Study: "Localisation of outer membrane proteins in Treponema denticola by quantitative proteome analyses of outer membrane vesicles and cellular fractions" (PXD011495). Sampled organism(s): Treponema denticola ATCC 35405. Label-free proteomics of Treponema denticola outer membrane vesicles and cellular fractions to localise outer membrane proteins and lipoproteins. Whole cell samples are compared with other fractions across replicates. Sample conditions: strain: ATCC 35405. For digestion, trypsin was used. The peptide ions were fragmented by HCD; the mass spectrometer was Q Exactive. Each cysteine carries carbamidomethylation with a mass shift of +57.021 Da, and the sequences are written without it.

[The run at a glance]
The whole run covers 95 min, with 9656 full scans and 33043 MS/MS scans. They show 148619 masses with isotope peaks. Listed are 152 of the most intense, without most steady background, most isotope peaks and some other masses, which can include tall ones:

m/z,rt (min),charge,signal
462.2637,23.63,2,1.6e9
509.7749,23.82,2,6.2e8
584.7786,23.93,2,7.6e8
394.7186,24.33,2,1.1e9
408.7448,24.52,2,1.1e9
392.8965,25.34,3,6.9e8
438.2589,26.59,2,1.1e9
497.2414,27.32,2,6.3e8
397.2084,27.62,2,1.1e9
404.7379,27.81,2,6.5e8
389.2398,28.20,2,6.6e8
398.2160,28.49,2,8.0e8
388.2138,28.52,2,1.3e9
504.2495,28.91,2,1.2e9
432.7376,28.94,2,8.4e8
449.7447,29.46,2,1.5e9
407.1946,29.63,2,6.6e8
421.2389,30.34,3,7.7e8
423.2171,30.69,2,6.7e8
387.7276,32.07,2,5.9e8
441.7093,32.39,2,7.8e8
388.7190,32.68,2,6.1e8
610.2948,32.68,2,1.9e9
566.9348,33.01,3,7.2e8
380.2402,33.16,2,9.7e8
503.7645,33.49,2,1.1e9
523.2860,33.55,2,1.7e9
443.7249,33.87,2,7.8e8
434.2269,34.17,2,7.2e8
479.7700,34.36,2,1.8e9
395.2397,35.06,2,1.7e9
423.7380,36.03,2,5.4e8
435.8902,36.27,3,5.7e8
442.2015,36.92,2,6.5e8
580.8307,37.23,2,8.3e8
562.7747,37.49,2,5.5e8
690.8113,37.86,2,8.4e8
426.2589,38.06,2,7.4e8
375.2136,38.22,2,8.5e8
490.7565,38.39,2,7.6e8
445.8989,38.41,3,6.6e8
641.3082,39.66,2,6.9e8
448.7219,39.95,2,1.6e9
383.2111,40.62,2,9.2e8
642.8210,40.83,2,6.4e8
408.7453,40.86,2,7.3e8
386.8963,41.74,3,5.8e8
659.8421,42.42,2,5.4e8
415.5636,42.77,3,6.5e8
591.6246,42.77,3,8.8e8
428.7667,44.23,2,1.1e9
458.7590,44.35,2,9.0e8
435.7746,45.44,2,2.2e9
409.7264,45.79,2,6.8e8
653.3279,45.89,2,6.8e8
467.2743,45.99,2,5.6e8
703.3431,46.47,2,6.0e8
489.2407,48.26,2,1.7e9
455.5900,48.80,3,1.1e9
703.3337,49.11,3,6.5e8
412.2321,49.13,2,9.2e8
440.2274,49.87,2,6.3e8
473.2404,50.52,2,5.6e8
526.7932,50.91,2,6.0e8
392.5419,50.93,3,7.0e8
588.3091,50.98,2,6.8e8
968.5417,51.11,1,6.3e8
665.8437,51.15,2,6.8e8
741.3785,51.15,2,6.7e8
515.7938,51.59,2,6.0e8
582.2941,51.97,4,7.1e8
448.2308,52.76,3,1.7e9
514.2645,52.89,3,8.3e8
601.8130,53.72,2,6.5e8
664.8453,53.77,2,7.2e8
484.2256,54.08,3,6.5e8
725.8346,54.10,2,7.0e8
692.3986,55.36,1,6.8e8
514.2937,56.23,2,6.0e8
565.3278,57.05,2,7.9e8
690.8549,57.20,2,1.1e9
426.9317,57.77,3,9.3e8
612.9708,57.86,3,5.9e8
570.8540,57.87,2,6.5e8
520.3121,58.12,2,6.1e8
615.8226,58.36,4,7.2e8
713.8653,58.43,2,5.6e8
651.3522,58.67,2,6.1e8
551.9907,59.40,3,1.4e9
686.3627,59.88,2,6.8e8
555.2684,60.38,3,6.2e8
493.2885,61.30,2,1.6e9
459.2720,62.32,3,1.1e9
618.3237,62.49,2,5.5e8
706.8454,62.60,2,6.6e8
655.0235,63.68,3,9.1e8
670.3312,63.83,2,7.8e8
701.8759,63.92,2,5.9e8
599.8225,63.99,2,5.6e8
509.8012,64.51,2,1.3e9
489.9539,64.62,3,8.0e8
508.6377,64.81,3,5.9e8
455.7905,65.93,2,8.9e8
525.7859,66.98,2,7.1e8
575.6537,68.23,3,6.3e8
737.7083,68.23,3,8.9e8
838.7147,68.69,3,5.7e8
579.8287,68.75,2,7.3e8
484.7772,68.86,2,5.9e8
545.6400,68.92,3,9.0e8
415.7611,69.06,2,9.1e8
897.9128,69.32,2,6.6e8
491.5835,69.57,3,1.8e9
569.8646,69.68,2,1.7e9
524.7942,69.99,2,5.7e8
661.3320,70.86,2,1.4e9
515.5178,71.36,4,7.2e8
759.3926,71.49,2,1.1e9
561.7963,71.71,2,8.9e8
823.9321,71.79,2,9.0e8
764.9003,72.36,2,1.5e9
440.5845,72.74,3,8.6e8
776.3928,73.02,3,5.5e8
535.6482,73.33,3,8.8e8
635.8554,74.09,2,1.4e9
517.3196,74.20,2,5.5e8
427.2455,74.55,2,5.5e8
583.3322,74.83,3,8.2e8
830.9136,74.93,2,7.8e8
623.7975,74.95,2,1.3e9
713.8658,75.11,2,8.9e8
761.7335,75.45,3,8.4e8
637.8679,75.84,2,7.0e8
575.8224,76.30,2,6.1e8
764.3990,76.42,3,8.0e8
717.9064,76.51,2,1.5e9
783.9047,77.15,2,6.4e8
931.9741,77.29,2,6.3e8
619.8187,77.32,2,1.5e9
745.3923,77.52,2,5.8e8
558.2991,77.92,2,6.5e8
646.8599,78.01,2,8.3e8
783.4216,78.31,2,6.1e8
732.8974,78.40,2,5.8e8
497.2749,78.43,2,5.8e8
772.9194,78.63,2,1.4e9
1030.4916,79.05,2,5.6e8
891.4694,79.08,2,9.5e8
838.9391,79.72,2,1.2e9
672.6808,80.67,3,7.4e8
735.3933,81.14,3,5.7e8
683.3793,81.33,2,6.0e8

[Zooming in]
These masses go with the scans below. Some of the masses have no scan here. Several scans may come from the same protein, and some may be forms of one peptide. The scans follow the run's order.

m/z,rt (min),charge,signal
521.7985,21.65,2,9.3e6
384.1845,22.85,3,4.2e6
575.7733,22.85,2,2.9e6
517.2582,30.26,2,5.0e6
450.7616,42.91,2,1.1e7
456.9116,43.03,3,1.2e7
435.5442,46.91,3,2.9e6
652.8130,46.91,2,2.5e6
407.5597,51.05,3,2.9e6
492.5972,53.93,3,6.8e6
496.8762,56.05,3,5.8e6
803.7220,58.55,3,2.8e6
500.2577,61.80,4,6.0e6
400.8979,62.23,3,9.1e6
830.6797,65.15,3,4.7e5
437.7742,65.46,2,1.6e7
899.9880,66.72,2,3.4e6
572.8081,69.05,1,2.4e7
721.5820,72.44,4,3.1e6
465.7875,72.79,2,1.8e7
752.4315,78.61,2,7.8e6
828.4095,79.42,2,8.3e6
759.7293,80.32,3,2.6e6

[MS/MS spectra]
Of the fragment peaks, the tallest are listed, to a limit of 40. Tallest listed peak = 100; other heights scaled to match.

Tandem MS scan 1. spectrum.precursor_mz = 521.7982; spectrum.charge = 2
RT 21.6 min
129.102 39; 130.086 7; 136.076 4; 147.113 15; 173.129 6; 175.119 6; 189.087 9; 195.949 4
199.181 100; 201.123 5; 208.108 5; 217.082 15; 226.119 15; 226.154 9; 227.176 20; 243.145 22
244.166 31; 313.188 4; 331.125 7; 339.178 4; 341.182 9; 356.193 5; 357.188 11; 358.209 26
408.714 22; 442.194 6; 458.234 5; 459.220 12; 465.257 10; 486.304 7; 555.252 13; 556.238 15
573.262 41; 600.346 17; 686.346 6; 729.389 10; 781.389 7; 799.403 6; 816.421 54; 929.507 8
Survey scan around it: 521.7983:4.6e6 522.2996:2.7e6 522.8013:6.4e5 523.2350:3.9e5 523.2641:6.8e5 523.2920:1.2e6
Fragment ions: 147.113 = y1+ +K, 244.166 = y2+ +P, 358.209 = y3+ +N, 486.304 = y4+ +K, 600.346 = y5+ +N, 729.389 = y6+ +E, 816.421 = y7+ +S, 408.714 = y7++, 929.507 = y8+ +L, 465.257 = y8++, 227.176 = b2+ +LL, 129.102 = y1-H2O+, 130.086 = y1-NH3+, 226.154 = y2-H2O+, 341.182 = y3-NH3+, 356.193 = y6-H2O++, 799.403 = y7-NH3+, 199.181 = a2+, 173.129 = internal LS-CO, 189.087 = internal SE-CO, 201.123 = internal LS, 217.082 = internal SE, 243.145 = internal NK, 331.125 = internal SEN, 357.188 = internal NKN, 459.220 = internal SENK
Putative peptide: LLSENKNPK, confident, 99%

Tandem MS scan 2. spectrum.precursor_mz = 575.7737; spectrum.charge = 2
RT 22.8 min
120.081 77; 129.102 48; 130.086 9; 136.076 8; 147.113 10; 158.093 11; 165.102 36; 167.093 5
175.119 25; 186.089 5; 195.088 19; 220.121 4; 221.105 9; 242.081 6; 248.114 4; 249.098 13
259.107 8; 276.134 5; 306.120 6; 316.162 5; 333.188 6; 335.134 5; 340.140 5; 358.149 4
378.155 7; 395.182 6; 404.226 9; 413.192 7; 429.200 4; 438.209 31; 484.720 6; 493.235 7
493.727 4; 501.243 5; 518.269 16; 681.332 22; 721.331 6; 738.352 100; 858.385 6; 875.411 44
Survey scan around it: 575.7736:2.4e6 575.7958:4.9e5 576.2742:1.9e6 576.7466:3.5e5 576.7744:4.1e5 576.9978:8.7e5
Fragment ions: 175.119 = y1+ +R, 333.188 = y3+ +SA, 404.226 = y4+ +A, 518.269 = y5+ +N, 681.332 = y6+ +Y, 738.352 = y7+ +G, 875.411 = y8+ +H, 438.209 = y8++, 276.134 = b2+ +FQ, 413.192 = b3+ +H, 158.093 = y1-NH3+, 316.162 = y3-NH3+, 501.243 = y5-NH3+, 721.331 = y7-NH3+, 858.385 = y8-NH3+, 429.200 = y8-H2O++, 493.235 = y9-H2O++, 493.727 = y9-NH3++, 259.107 = b2-NH3+, 395.182 = b3-H2O+, 167.093 = internal HG-CO, 195.088 = internal HG, 335.134 = internal GYN, 358.149 = internal HGY, 120.081 = imm. F, 136.076 = imm. Y
Putative peptide: FQHGYNASAR, confident, 99%

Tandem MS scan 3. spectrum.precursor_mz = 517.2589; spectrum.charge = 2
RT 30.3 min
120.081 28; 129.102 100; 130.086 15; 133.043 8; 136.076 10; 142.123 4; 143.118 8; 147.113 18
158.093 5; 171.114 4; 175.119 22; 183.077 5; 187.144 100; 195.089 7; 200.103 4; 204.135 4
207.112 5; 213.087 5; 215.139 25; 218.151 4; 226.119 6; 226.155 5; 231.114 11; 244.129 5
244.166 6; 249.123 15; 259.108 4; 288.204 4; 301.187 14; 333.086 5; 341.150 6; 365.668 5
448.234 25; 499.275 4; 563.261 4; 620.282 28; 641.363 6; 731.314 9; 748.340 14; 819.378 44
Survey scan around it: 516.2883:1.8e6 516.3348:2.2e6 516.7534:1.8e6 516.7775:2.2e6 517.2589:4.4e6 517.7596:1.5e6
Fragment ions: 175.119 = y1+ +R, 288.204 = y2+ +I, 448.234 = y3+ +C, 563.261 = y4+ +D, 620.282 = y5+ +G, 748.340 = y6+ +Q, 819.378 = y7+ +A, 215.139 = b2+ +TL, 158.093 = y1-NH3+, 731.314 = y6-NH3+, 365.668 = y6-H2O++, 187.144 = a2+, 200.103 = internal AQ, 333.086 = internal GDC, 133.043 = imm. C(cam)
Putative peptide: TLAQGDCIR, confident, 99%

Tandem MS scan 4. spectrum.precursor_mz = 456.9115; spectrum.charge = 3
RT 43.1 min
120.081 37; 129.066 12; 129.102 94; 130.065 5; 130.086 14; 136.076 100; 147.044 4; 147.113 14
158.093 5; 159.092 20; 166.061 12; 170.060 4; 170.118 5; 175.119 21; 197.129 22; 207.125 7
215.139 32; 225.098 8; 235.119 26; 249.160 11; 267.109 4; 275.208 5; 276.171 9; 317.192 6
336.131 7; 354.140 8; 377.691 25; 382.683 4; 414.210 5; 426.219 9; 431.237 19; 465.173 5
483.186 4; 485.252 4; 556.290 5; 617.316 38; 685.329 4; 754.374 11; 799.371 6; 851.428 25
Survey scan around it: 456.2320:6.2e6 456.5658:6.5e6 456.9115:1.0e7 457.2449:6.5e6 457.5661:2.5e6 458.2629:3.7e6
Fragment ions: 175.119 = y1+ +R, 317.192 = y3+ +AA, 431.237 = y4+ +N, 617.316 = y5+ +W, 754.374 = y6+ +H, 377.691 = y6++, 851.428 = y7+ +P, 426.219 = y7++, 158.093 = y1-NH3+, 414.210 = y4-NH3+, 215.139 = a2+, 120.081 = imm. F, 159.092 = imm. W
Putative peptide: EIFKPHWNAAR, confident, 99%

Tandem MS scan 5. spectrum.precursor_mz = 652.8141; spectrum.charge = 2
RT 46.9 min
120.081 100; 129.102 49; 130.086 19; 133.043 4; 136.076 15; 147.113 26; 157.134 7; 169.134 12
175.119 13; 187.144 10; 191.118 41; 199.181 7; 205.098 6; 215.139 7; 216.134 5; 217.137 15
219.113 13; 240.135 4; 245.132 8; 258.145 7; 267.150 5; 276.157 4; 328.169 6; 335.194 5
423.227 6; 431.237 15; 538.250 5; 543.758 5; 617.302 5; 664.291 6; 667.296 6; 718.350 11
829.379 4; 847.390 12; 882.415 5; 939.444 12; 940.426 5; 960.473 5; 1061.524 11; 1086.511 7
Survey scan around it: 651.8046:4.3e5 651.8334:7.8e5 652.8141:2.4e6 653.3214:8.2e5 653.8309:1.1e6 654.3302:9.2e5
Fragment ions: 147.113 = y1+ +K, 276.157 = y2+ +E, 423.227 = y3+ +F, 538.250 = y4+ +D, 667.296 = y5+ +E, 939.444 = y8+ +GSK, 1086.511 = y9+ +F, 543.758 = y9++, 617.302 = y10++ +F, 219.113 = b2+ +AF, 882.415 = b8+, 129.102 = y1-H2O+, 130.086 = y1-NH3+, 258.145 = y2-H2O+, 191.118 = a2+, 205.098 = internal FG, 216.134 = internal SK, 120.081 = imm. F
Putative peptide: AFFGSKEDFEK, confident, 99%
Further peaks fit a co-eluting peptide: IMTIETADAANR, charge 2, m/z 653.33; its peaks: 175.119 = y1+, 245.132 = b2+, 431.237 = y4+, 718.350 = y7+, 847.390 = y8+, 960.473 = y9+, 1061.524 = y10+

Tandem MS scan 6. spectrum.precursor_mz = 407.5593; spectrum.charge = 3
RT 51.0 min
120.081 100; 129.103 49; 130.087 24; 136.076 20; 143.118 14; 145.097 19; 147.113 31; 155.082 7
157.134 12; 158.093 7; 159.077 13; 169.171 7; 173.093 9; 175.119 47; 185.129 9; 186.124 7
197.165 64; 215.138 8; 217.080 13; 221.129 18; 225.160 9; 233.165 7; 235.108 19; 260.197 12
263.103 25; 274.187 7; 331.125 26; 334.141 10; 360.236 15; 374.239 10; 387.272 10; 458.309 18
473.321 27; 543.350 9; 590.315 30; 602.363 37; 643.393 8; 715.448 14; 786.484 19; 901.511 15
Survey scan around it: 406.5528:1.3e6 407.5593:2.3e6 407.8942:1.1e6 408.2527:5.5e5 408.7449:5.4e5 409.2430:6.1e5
Fragment ions: 175.119 = y1+ +R, 360.236 = y3+ +GK, 473.321 = y4+ +L, 602.363 = y5+ +E, 715.448 = y6+ +I, 786.484 = y7+ +A, 901.511 = y8+ +D, 173.093 = b2+ +AT, 158.093 = y1-NH3+, 155.082 = b2-H2O+, 145.097 = a2+, 334.141 = internal FDA, 120.081 = imm. F
Putative peptide: ATFDAIELGKR, confident, 99%

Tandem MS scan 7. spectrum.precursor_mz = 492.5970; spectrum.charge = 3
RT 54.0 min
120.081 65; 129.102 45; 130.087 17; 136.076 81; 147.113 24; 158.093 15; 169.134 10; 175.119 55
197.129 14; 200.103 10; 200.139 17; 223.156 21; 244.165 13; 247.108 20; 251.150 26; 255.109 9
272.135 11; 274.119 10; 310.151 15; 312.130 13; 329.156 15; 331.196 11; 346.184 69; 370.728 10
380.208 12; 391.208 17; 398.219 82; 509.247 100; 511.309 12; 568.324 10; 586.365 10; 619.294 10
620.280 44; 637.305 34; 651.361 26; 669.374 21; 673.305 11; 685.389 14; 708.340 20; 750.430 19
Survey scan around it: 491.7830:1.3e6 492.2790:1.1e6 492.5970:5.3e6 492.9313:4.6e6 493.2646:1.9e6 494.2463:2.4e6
Fragment ions: 175.119 = y1+ +R, 346.184 = y3+ +GN, 509.247 = y4+ +Y, 637.305 = y5+ +Q, 708.340 = y6+ +A, 398.219 = b3+ +FIH, 568.324 = b5+ +IG, 669.374 = b6+ +T, 158.093 = y1-NH3+, 272.135 = y2-NH3+, 329.156 = y3-NH3+, 620.280 = y5-NH3+, 380.208 = b3-H2O+, 651.361 = b6-H2O+, 750.430 = b7-H2O+, 200.103 = internal AQ, 223.156 = internal IH-CO, 251.150 = internal IH, 120.081 = imm. F, 136.076 = imm. Y
Putative peptide: FIHIGTVAQYGNR, confident, 99%

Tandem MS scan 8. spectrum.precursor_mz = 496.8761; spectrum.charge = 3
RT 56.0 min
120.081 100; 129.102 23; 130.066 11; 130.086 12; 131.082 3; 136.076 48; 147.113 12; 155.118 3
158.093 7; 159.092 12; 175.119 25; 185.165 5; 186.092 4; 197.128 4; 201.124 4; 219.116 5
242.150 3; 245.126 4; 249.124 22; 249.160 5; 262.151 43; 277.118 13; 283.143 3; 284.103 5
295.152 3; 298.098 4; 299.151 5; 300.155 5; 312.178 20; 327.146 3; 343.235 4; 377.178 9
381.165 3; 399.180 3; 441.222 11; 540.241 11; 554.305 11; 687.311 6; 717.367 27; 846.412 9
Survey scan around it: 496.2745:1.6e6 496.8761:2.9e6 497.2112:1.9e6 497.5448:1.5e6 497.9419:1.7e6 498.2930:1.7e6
Fragment ions: 175.119 = y1+ +R, 262.151 = y2+ +S, 377.178 = y3+ +D, 540.241 = y4+ +Y, 687.311 = y5+ +F, 399.180 = b3+ +NFH, 158.093 = y1-NH3+, 245.126 = y2-NH3+, 381.165 = b3-H2O+, 298.098 = internal HC, 120.081 = imm. F, 136.076 = imm. Y, 159.092 = imm. W
Putative peptide: NFHCGWFYDSR, confident, 99%

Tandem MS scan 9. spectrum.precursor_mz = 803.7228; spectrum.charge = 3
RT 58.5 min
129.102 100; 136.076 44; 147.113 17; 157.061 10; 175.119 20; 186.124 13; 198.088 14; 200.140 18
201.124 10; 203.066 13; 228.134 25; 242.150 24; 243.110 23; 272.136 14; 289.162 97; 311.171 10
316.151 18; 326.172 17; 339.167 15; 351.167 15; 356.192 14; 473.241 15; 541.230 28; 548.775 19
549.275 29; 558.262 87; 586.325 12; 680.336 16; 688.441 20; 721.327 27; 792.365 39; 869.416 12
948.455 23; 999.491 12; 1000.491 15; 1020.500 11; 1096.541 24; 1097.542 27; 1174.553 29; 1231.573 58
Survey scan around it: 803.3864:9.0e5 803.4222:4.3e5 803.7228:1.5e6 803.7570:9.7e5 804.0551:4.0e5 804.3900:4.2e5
Fragment ions: 175.119 = y1+ +R, 289.162 = y2+ +N, 721.327 = y6+, 792.365 = y7+ +A, 948.455 = y9+ +GV, 1174.553 = y11+ +PE, 1231.573 = y12+ +G, 680.336 = y13++ +K, 869.416 = y17++, 203.066 = b2+ +SD, 316.151 = b3+ +I, 272.136 = y2-NH3+, 541.230 = b5-NH3+, 186.124 = internal KG, 200.140 = internal NI-CO, 228.134 = internal NI, 242.150 = internal IQ, 243.110 = internal QN, 356.192 = internal IQN, 136.076 = imm. Y
Putative peptide: SDIQNIASGYKGPEGVAYPGDNR isolated at M+1, confident, 98%

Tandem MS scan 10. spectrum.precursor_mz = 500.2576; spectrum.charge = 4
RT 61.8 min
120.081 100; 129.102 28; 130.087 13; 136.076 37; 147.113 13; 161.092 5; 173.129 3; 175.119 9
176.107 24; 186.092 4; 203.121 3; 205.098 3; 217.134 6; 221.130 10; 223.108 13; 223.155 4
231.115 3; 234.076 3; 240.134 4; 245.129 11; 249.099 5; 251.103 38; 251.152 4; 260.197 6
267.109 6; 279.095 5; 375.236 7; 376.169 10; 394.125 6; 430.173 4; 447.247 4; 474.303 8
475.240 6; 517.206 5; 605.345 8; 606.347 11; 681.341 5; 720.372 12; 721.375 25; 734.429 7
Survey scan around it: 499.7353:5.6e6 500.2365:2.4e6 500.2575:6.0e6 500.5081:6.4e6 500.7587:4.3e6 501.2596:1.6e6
Fragment ions: 147.113 = y1+ +K, 260.197 = y2+ +I, 734.429 = y6+, 129.102 = y1-H2O+, 130.087 = y1-NH3+, 231.115 = b2-H2O+, 221.130 = a2+, 376.169 = internal PFM, 430.173 = internal YEH, 475.240 = internal PFMV, 517.206 = internal SYEH, 120.081 = imm. F, 136.076 = imm. Y
Putative peptide: FTSYEHIEEKPFMVIK, possible, 60%; else another sequence or form, possible, 40%

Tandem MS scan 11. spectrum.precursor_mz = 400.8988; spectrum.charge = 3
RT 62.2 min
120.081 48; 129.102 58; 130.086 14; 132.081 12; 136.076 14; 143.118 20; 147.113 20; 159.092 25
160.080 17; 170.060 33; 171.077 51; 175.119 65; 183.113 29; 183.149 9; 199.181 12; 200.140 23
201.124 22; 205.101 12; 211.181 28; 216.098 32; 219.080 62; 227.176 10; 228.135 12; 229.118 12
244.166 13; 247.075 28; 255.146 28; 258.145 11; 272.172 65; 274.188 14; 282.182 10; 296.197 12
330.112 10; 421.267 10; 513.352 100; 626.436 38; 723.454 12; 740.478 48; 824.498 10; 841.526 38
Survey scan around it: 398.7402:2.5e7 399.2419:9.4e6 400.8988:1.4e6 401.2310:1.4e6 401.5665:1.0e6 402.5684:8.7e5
Fragment ions: 175.119 = y1+ +R, 272.172 = y2+ +P, 513.352 = y4+ +LK, 626.436 = y5+ +I, 740.478 = y6+ +N, 841.526 = y7+ +T, 421.267 = y7++, 229.118 = b2+ +LD, 255.146 = y2-NH3+, 723.454 = y6-NH3+, 824.498 = y7-NH3+, 201.124 = a2+, 199.181 = internal IL-CO, 200.140 = internal NI-CO, 216.098 = internal TN, 219.080 = internal DM-CO, 227.176 = internal IL, 228.135 = internal NI, 247.075 = internal DM
Putative peptide: LDMTNILKPR, confident, 99%

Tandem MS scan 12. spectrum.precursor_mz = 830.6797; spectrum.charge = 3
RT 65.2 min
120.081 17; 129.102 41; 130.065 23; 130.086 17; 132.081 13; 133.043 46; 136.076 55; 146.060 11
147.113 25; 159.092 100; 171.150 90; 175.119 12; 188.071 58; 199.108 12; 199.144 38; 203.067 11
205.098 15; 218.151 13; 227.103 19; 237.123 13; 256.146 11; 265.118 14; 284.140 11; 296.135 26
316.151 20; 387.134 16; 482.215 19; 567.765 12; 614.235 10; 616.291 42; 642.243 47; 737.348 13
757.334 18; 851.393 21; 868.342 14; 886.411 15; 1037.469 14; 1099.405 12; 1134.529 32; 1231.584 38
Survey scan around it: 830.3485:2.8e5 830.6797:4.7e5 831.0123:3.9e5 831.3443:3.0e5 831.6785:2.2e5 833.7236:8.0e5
Fragment ions: 147.113 = y1+ +K, 218.151 = y2+ +A, 737.348 = y6+, 851.393 = y7+ +N, 1037.469 = y8+ +W, 1134.529 = y9+ +P, 567.765 = y9++, 1231.584 = y10+ +P, 616.291 = y10++, 296.135 = b3+ +TGH, 482.215 = b4+ +W, 642.243 = b5+ +C, 868.342 = b7+ +PE, 1099.405 = b9+ +CA, 129.102 = y1-H2O+, 130.086 = y1-NH3+, 199.108 = internal PE-CO, 227.103 = internal PE, 256.146 = internal PW-CO, 284.140 = internal PW, 387.134 = internal CPE, 757.334 = internal PPWNFD, 120.081 = imm. F, 133.043 = imm. C(cam), 159.092 = imm. W
Putative peptide: TGHWCPECACPPWNFDEQAK, probable, 90%

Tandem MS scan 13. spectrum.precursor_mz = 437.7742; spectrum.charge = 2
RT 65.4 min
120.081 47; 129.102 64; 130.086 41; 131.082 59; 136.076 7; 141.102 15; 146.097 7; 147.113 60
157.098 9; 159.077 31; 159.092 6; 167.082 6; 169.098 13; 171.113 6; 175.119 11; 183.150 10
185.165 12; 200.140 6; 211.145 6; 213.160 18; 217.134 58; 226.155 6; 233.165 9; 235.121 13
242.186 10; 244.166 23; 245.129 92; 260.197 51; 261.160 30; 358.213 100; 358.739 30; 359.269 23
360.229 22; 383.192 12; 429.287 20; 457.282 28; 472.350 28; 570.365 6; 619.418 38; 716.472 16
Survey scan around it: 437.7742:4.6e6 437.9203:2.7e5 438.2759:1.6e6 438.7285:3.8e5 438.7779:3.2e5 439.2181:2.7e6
Fragment ions: 147.113 = y1+ +K, 260.197 = y2+ +L, 359.269 = y3+ +V, 472.350 = y4+ +L, 619.418 = y5+ +F, 716.472 = y6+ +P, 358.739 = y6++, 159.077 = b2+ +AS, 129.102 = y1-H2O+, 130.086 = y1-NH3+, 242.186 = y2-H2O+, 131.082 = a2+, 185.165 = internal LV-CO, 213.160 = internal LV, 217.134 = internal PF-CO, 233.165 = internal FL-CO, 245.129 = internal PF, 261.160 = internal FL, 358.213 = internal PFL, 360.229 = internal FLV, 457.282 = internal PFLV, 570.365 = internal PFLVL, 120.081 = imm. F
Putative peptide: ASPFLVLK, confident, 99%

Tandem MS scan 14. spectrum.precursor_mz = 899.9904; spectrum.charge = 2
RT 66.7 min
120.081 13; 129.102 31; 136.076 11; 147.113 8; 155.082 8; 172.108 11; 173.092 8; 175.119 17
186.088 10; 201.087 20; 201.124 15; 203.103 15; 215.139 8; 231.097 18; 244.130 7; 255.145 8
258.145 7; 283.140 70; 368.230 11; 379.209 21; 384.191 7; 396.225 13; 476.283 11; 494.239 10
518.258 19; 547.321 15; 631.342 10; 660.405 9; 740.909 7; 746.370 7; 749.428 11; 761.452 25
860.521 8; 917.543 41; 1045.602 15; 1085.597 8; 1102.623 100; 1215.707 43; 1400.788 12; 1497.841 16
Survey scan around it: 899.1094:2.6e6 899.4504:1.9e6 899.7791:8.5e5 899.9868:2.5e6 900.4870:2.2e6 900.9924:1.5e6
Fragment ions: 175.119 = y1+ +R, 476.283 = y4+ +SIT, 547.321 = y5+ +A, 660.405 = y6+ +I, 761.452 = y7+ +T, 860.521 = y8+ +V, 917.543 = y9+ +G, 1045.602 = y10+ +Q, 1102.623 = y11+ +G, 1215.707 = y12+ +I, 1400.788 = y14+ +GQ, 1497.841 = y15+ +P, 749.428 = y15++, 201.087 = b2+ +AE, 1085.597 = y11-NH3+, 740.909 = y15-NH3++, 173.092 = a2+, 155.082 = internal PG, 186.088 = internal GQ, 201.124 = internal VT, 203.103 = internal ET-CO, 215.139 = internal TI, 231.097 = internal ET, 258.145 = internal GVT, 283.140 = internal PGQ, 384.191 = internal TPGQ, 396.225 = internal PGQI
Putative peptide: AETPGQIGQGVTIASITR, confident, 99%

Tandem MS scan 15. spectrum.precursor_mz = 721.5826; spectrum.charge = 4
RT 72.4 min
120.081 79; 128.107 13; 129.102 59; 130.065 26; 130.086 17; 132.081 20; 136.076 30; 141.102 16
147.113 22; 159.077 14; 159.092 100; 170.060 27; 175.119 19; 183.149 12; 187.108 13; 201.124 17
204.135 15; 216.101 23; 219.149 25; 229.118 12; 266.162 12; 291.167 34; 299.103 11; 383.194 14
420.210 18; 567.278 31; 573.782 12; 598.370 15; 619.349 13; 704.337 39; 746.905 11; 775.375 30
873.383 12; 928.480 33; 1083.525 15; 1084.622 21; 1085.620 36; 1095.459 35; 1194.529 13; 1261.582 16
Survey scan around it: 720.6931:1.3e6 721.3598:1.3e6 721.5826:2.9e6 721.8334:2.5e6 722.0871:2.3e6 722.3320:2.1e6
Fragment ions: 147.113 = y1+ +K, 204.135 = y2+ +G, 291.167 = y3+ +S, 420.210 = y4+ +E, 567.278 = y5+ +F, 704.337 = y6+ +H, 775.375 = y7+ +A, 573.782 = y11++, 1261.582 = y12+ +D, 159.077 = b2+ +AS, 1095.459 = b10+, 1194.529 = b11+ +V, 129.102 = y1-H2O+, 130.086 = y1-NH3+, 187.108 = y2-NH3+, 120.081 = imm. F, 136.076 = imm. Y, 159.092 = imm. W
Putative peptide: ASTENDKYADVIWEDSGNLAHFESGK, probable, 90%

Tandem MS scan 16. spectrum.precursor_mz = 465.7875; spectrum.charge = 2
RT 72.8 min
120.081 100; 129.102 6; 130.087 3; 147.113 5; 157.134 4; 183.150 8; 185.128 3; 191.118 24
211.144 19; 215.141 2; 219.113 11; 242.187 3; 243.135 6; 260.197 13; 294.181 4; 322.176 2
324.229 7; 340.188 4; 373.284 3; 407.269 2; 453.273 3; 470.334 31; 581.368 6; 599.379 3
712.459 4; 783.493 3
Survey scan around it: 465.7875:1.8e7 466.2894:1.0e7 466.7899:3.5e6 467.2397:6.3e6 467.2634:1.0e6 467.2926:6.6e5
Fragment ions: 147.113 = y1+ +K, 260.197 = y2+ +L, 373.284 = y3+ +L, 470.334 = y4+ +P, 599.379 = y5+ +E, 712.459 = y6+ +I, 783.493 = y7+ +A, 219.113 = b2+ +FA, 129.102 = y1-H2O+, 130.087 = y1-NH3+, 242.187 = y2-H2O+, 581.368 = y5-H2O+, 191.118 = a2+, 157.134 = internal AI-CO, 183.150 = internal PL-CO, 185.128 = internal AI, 211.144 = internal PL, 215.141 = internal IE-CO, 243.135 = internal IE, 322.176 = internal IEP-H2O, 324.229 = internal PLL, 340.188 = internal IEP, 453.273 = internal IEPL, 120.081 = imm. F
Putative peptide: FAIEPLLK, confident, 99%

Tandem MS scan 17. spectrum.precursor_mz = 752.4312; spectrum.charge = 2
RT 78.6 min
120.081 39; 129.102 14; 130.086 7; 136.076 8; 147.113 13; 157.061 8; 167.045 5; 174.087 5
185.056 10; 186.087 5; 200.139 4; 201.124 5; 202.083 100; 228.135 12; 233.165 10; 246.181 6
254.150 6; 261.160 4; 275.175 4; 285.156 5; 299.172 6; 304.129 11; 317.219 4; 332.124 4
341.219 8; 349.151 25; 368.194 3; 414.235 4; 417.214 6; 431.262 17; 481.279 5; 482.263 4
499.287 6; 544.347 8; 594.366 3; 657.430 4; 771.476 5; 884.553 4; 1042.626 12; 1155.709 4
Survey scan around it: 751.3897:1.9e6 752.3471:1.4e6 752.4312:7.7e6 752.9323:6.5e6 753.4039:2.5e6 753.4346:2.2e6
Fragment ions: 147.113 = y1+ +K, 246.181 = y2+ +V, 317.219 = y3+ +A, 431.262 = y4+ +N, 544.347 = y5+ +I, 657.430 = y6+ +L, 771.476 = y7+ +N, 884.553 = y8+ +L, 1042.626 = y10+ +GT, 1155.709 = y11+ +L, 202.083 = b2+ +SN, 349.151 = b3+ +F, 129.102 = y1-H2O+, 130.086 = y1-NH3+, 414.235 = y4-NH3+, 185.056 = b2-NH3+, 332.124 = b3-NH3+, 174.087 = a2+, 186.087 = internal NA, 200.139 = internal LN-CO, 228.135 = internal LN, 233.165 = internal FL-CO, 261.160 = internal FL, 285.156 = internal NAV, 299.172 = internal INA, 341.219 = internal LNL, 120.081 = imm. F
Putative peptide: SNFLGTLNLINAVK, confident, 99%

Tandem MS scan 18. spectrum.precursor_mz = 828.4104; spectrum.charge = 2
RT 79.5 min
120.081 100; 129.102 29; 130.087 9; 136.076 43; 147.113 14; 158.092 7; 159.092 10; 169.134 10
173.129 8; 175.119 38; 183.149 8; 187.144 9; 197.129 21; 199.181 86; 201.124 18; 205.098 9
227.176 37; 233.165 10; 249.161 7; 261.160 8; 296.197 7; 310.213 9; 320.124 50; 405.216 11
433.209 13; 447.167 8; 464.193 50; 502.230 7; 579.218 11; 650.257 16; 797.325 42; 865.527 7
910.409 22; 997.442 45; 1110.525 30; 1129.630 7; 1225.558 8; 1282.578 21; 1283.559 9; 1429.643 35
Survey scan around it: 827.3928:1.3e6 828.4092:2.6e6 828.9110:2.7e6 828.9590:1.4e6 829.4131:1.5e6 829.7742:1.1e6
Fragment ions: 175.119 = y1+ +R, 464.193 = y3+ +CE, 579.218 = y4+ +D, 650.257 = y5+ +A, 797.325 = y6+ +F, 910.409 = y7+ +I, 997.442 = y8+ +S, 1110.525 = y9+ +L, 1225.558 = y10+ +D, 1282.578 = y11+ +G, 1429.643 = y12+ +F, 227.176 = b2+ +II, 158.092 = y1-NH3+, 447.167 = y3-NH3+, 199.181 = a2+, 173.129 = internal LS-CO, 201.124 = internal LS, 205.098 = internal FG, 233.165 = internal IF-CO, 261.160 = internal IF, 320.124 = internal FGD, 433.209 = internal IFGD, 120.081 = imm. F
Putative peptide: IIFGDLSIFADCER, confident, 99%

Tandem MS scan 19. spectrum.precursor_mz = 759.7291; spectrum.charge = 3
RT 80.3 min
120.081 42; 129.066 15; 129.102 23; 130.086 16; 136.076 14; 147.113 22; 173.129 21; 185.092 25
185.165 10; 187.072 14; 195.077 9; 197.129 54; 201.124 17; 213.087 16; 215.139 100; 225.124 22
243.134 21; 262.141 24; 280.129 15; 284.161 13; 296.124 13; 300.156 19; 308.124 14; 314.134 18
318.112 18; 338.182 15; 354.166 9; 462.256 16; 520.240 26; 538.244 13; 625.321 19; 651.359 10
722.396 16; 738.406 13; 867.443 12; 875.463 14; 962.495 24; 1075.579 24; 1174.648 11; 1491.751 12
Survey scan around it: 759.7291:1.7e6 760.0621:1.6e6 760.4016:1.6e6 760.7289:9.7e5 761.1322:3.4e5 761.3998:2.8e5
Fragment ions: 147.113 = y1+ +K, 262.141 = y2+ +D, 462.256 = y4+ +SI, 625.321 = y5+ +Y, 738.406 = y6+ +L, 875.463 = y7+ +H, 962.495 = y8+ +S, 1075.579 = y9+ +L, 1174.648 = y10+ +V, 1491.751 = y13+ +GEM, 243.134 = b2+ +EI, 129.102 = y1-H2O+, 130.086 = y1-NH3+, 225.124 = b2-H2O+, 354.166 = b3-H2O+, 215.139 = a2+, 173.129 = internal TV-CO, 187.072 = internal GE, 201.124 = internal TV, 300.156 = internal LGE, 318.112 = internal GEM, 338.182 = internal LSH, 136.076 = imm. Y
Putative peptide: EIETTVLGEMVLSHLYSIDK, confident, 99%

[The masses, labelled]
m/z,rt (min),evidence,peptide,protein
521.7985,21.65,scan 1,LLSENKNPK,Conserved domain protein (Q73NW4)
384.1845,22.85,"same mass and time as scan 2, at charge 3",FQHGYNASAR,flgK
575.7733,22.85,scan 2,FQHGYNASAR,flgK
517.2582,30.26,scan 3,TLAQGDCIR,nrdR
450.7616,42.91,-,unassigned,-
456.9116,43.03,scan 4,EIFKPHWNAAR,Conserved domain protein (Q73NW4)
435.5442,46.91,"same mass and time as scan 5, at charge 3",AFFGSKEDFEK,Conserved domain protein (Q73NW4)
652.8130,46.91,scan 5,AFFGSKEDFEK,Conserved domain protein (Q73NW4)
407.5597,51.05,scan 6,ATFDAIELGKR,flgK
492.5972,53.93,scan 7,FIHIGTVAQYGNR,Conserved domain protein (Q73NW4)
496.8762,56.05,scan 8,NFHCGWFYDSR,Conserved domain protein (Q73NW4)
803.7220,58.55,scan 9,SDIQNIASGYKGPEGVAYPGDNR isolated at M+1,flgK
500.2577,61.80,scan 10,FTSYEHIEEKPFMVIK (uncertain),"nrdR, if the peptide is right"
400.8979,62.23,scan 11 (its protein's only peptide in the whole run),LDMTNILKPR,Dihydrofolate synthase/folylpolyglutamate synthase (Q73NR8) (rests on one peptide)
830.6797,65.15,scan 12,TGHWCPECACPPWNFDEQAK,Conserved domain protein (Q73NW4)
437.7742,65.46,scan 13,ASPFLVLK,Conserved domain protein (Q73NW4)
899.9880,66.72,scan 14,AETPGQIGQGVTIASITR,flgK
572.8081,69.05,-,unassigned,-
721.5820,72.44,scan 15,ASTENDKYADVIWEDSGNLAHFESGK,flgK
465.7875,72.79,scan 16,FAIEPLLK,Conserved domain protein (Q73NW4)
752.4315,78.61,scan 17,SNFLGTLNLINAVK,Conserved domain protein (Q73NW4)
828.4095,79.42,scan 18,IIFGDLSIFADCER,Conserved domain protein (Q73NW4)
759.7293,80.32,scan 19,EIETTVLGEMVLSHLYSIDK,nrdR

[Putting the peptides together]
- Scans 1, 4, 5, 7, 8, 12, 13, 16, 17 and 18: 10 peptides of Conserved domain protein (TDE_1038, Q73NW4). These scans cover residues 57-70, 99-112, 122-134, 268-289, 329-336, 355-365, 375-383 and 459-486 of its 523 residues.
- Scans 2, 6, 9, 14 and 15: 5 peptides of Flagellar hook-associated protein 1 (flgK, Q73K70). These scans cover residues 2-12, 57-74, 256-281, 499-521 and 596-605 of its 623 residues.
- Scans 3 and 19: 2 peptides of Transcriptional repressor NrdR (nrdR, Q73N26). These scans cover residues 18-26 and 104-123 of its 151 residues. Scan 10 may belong here too.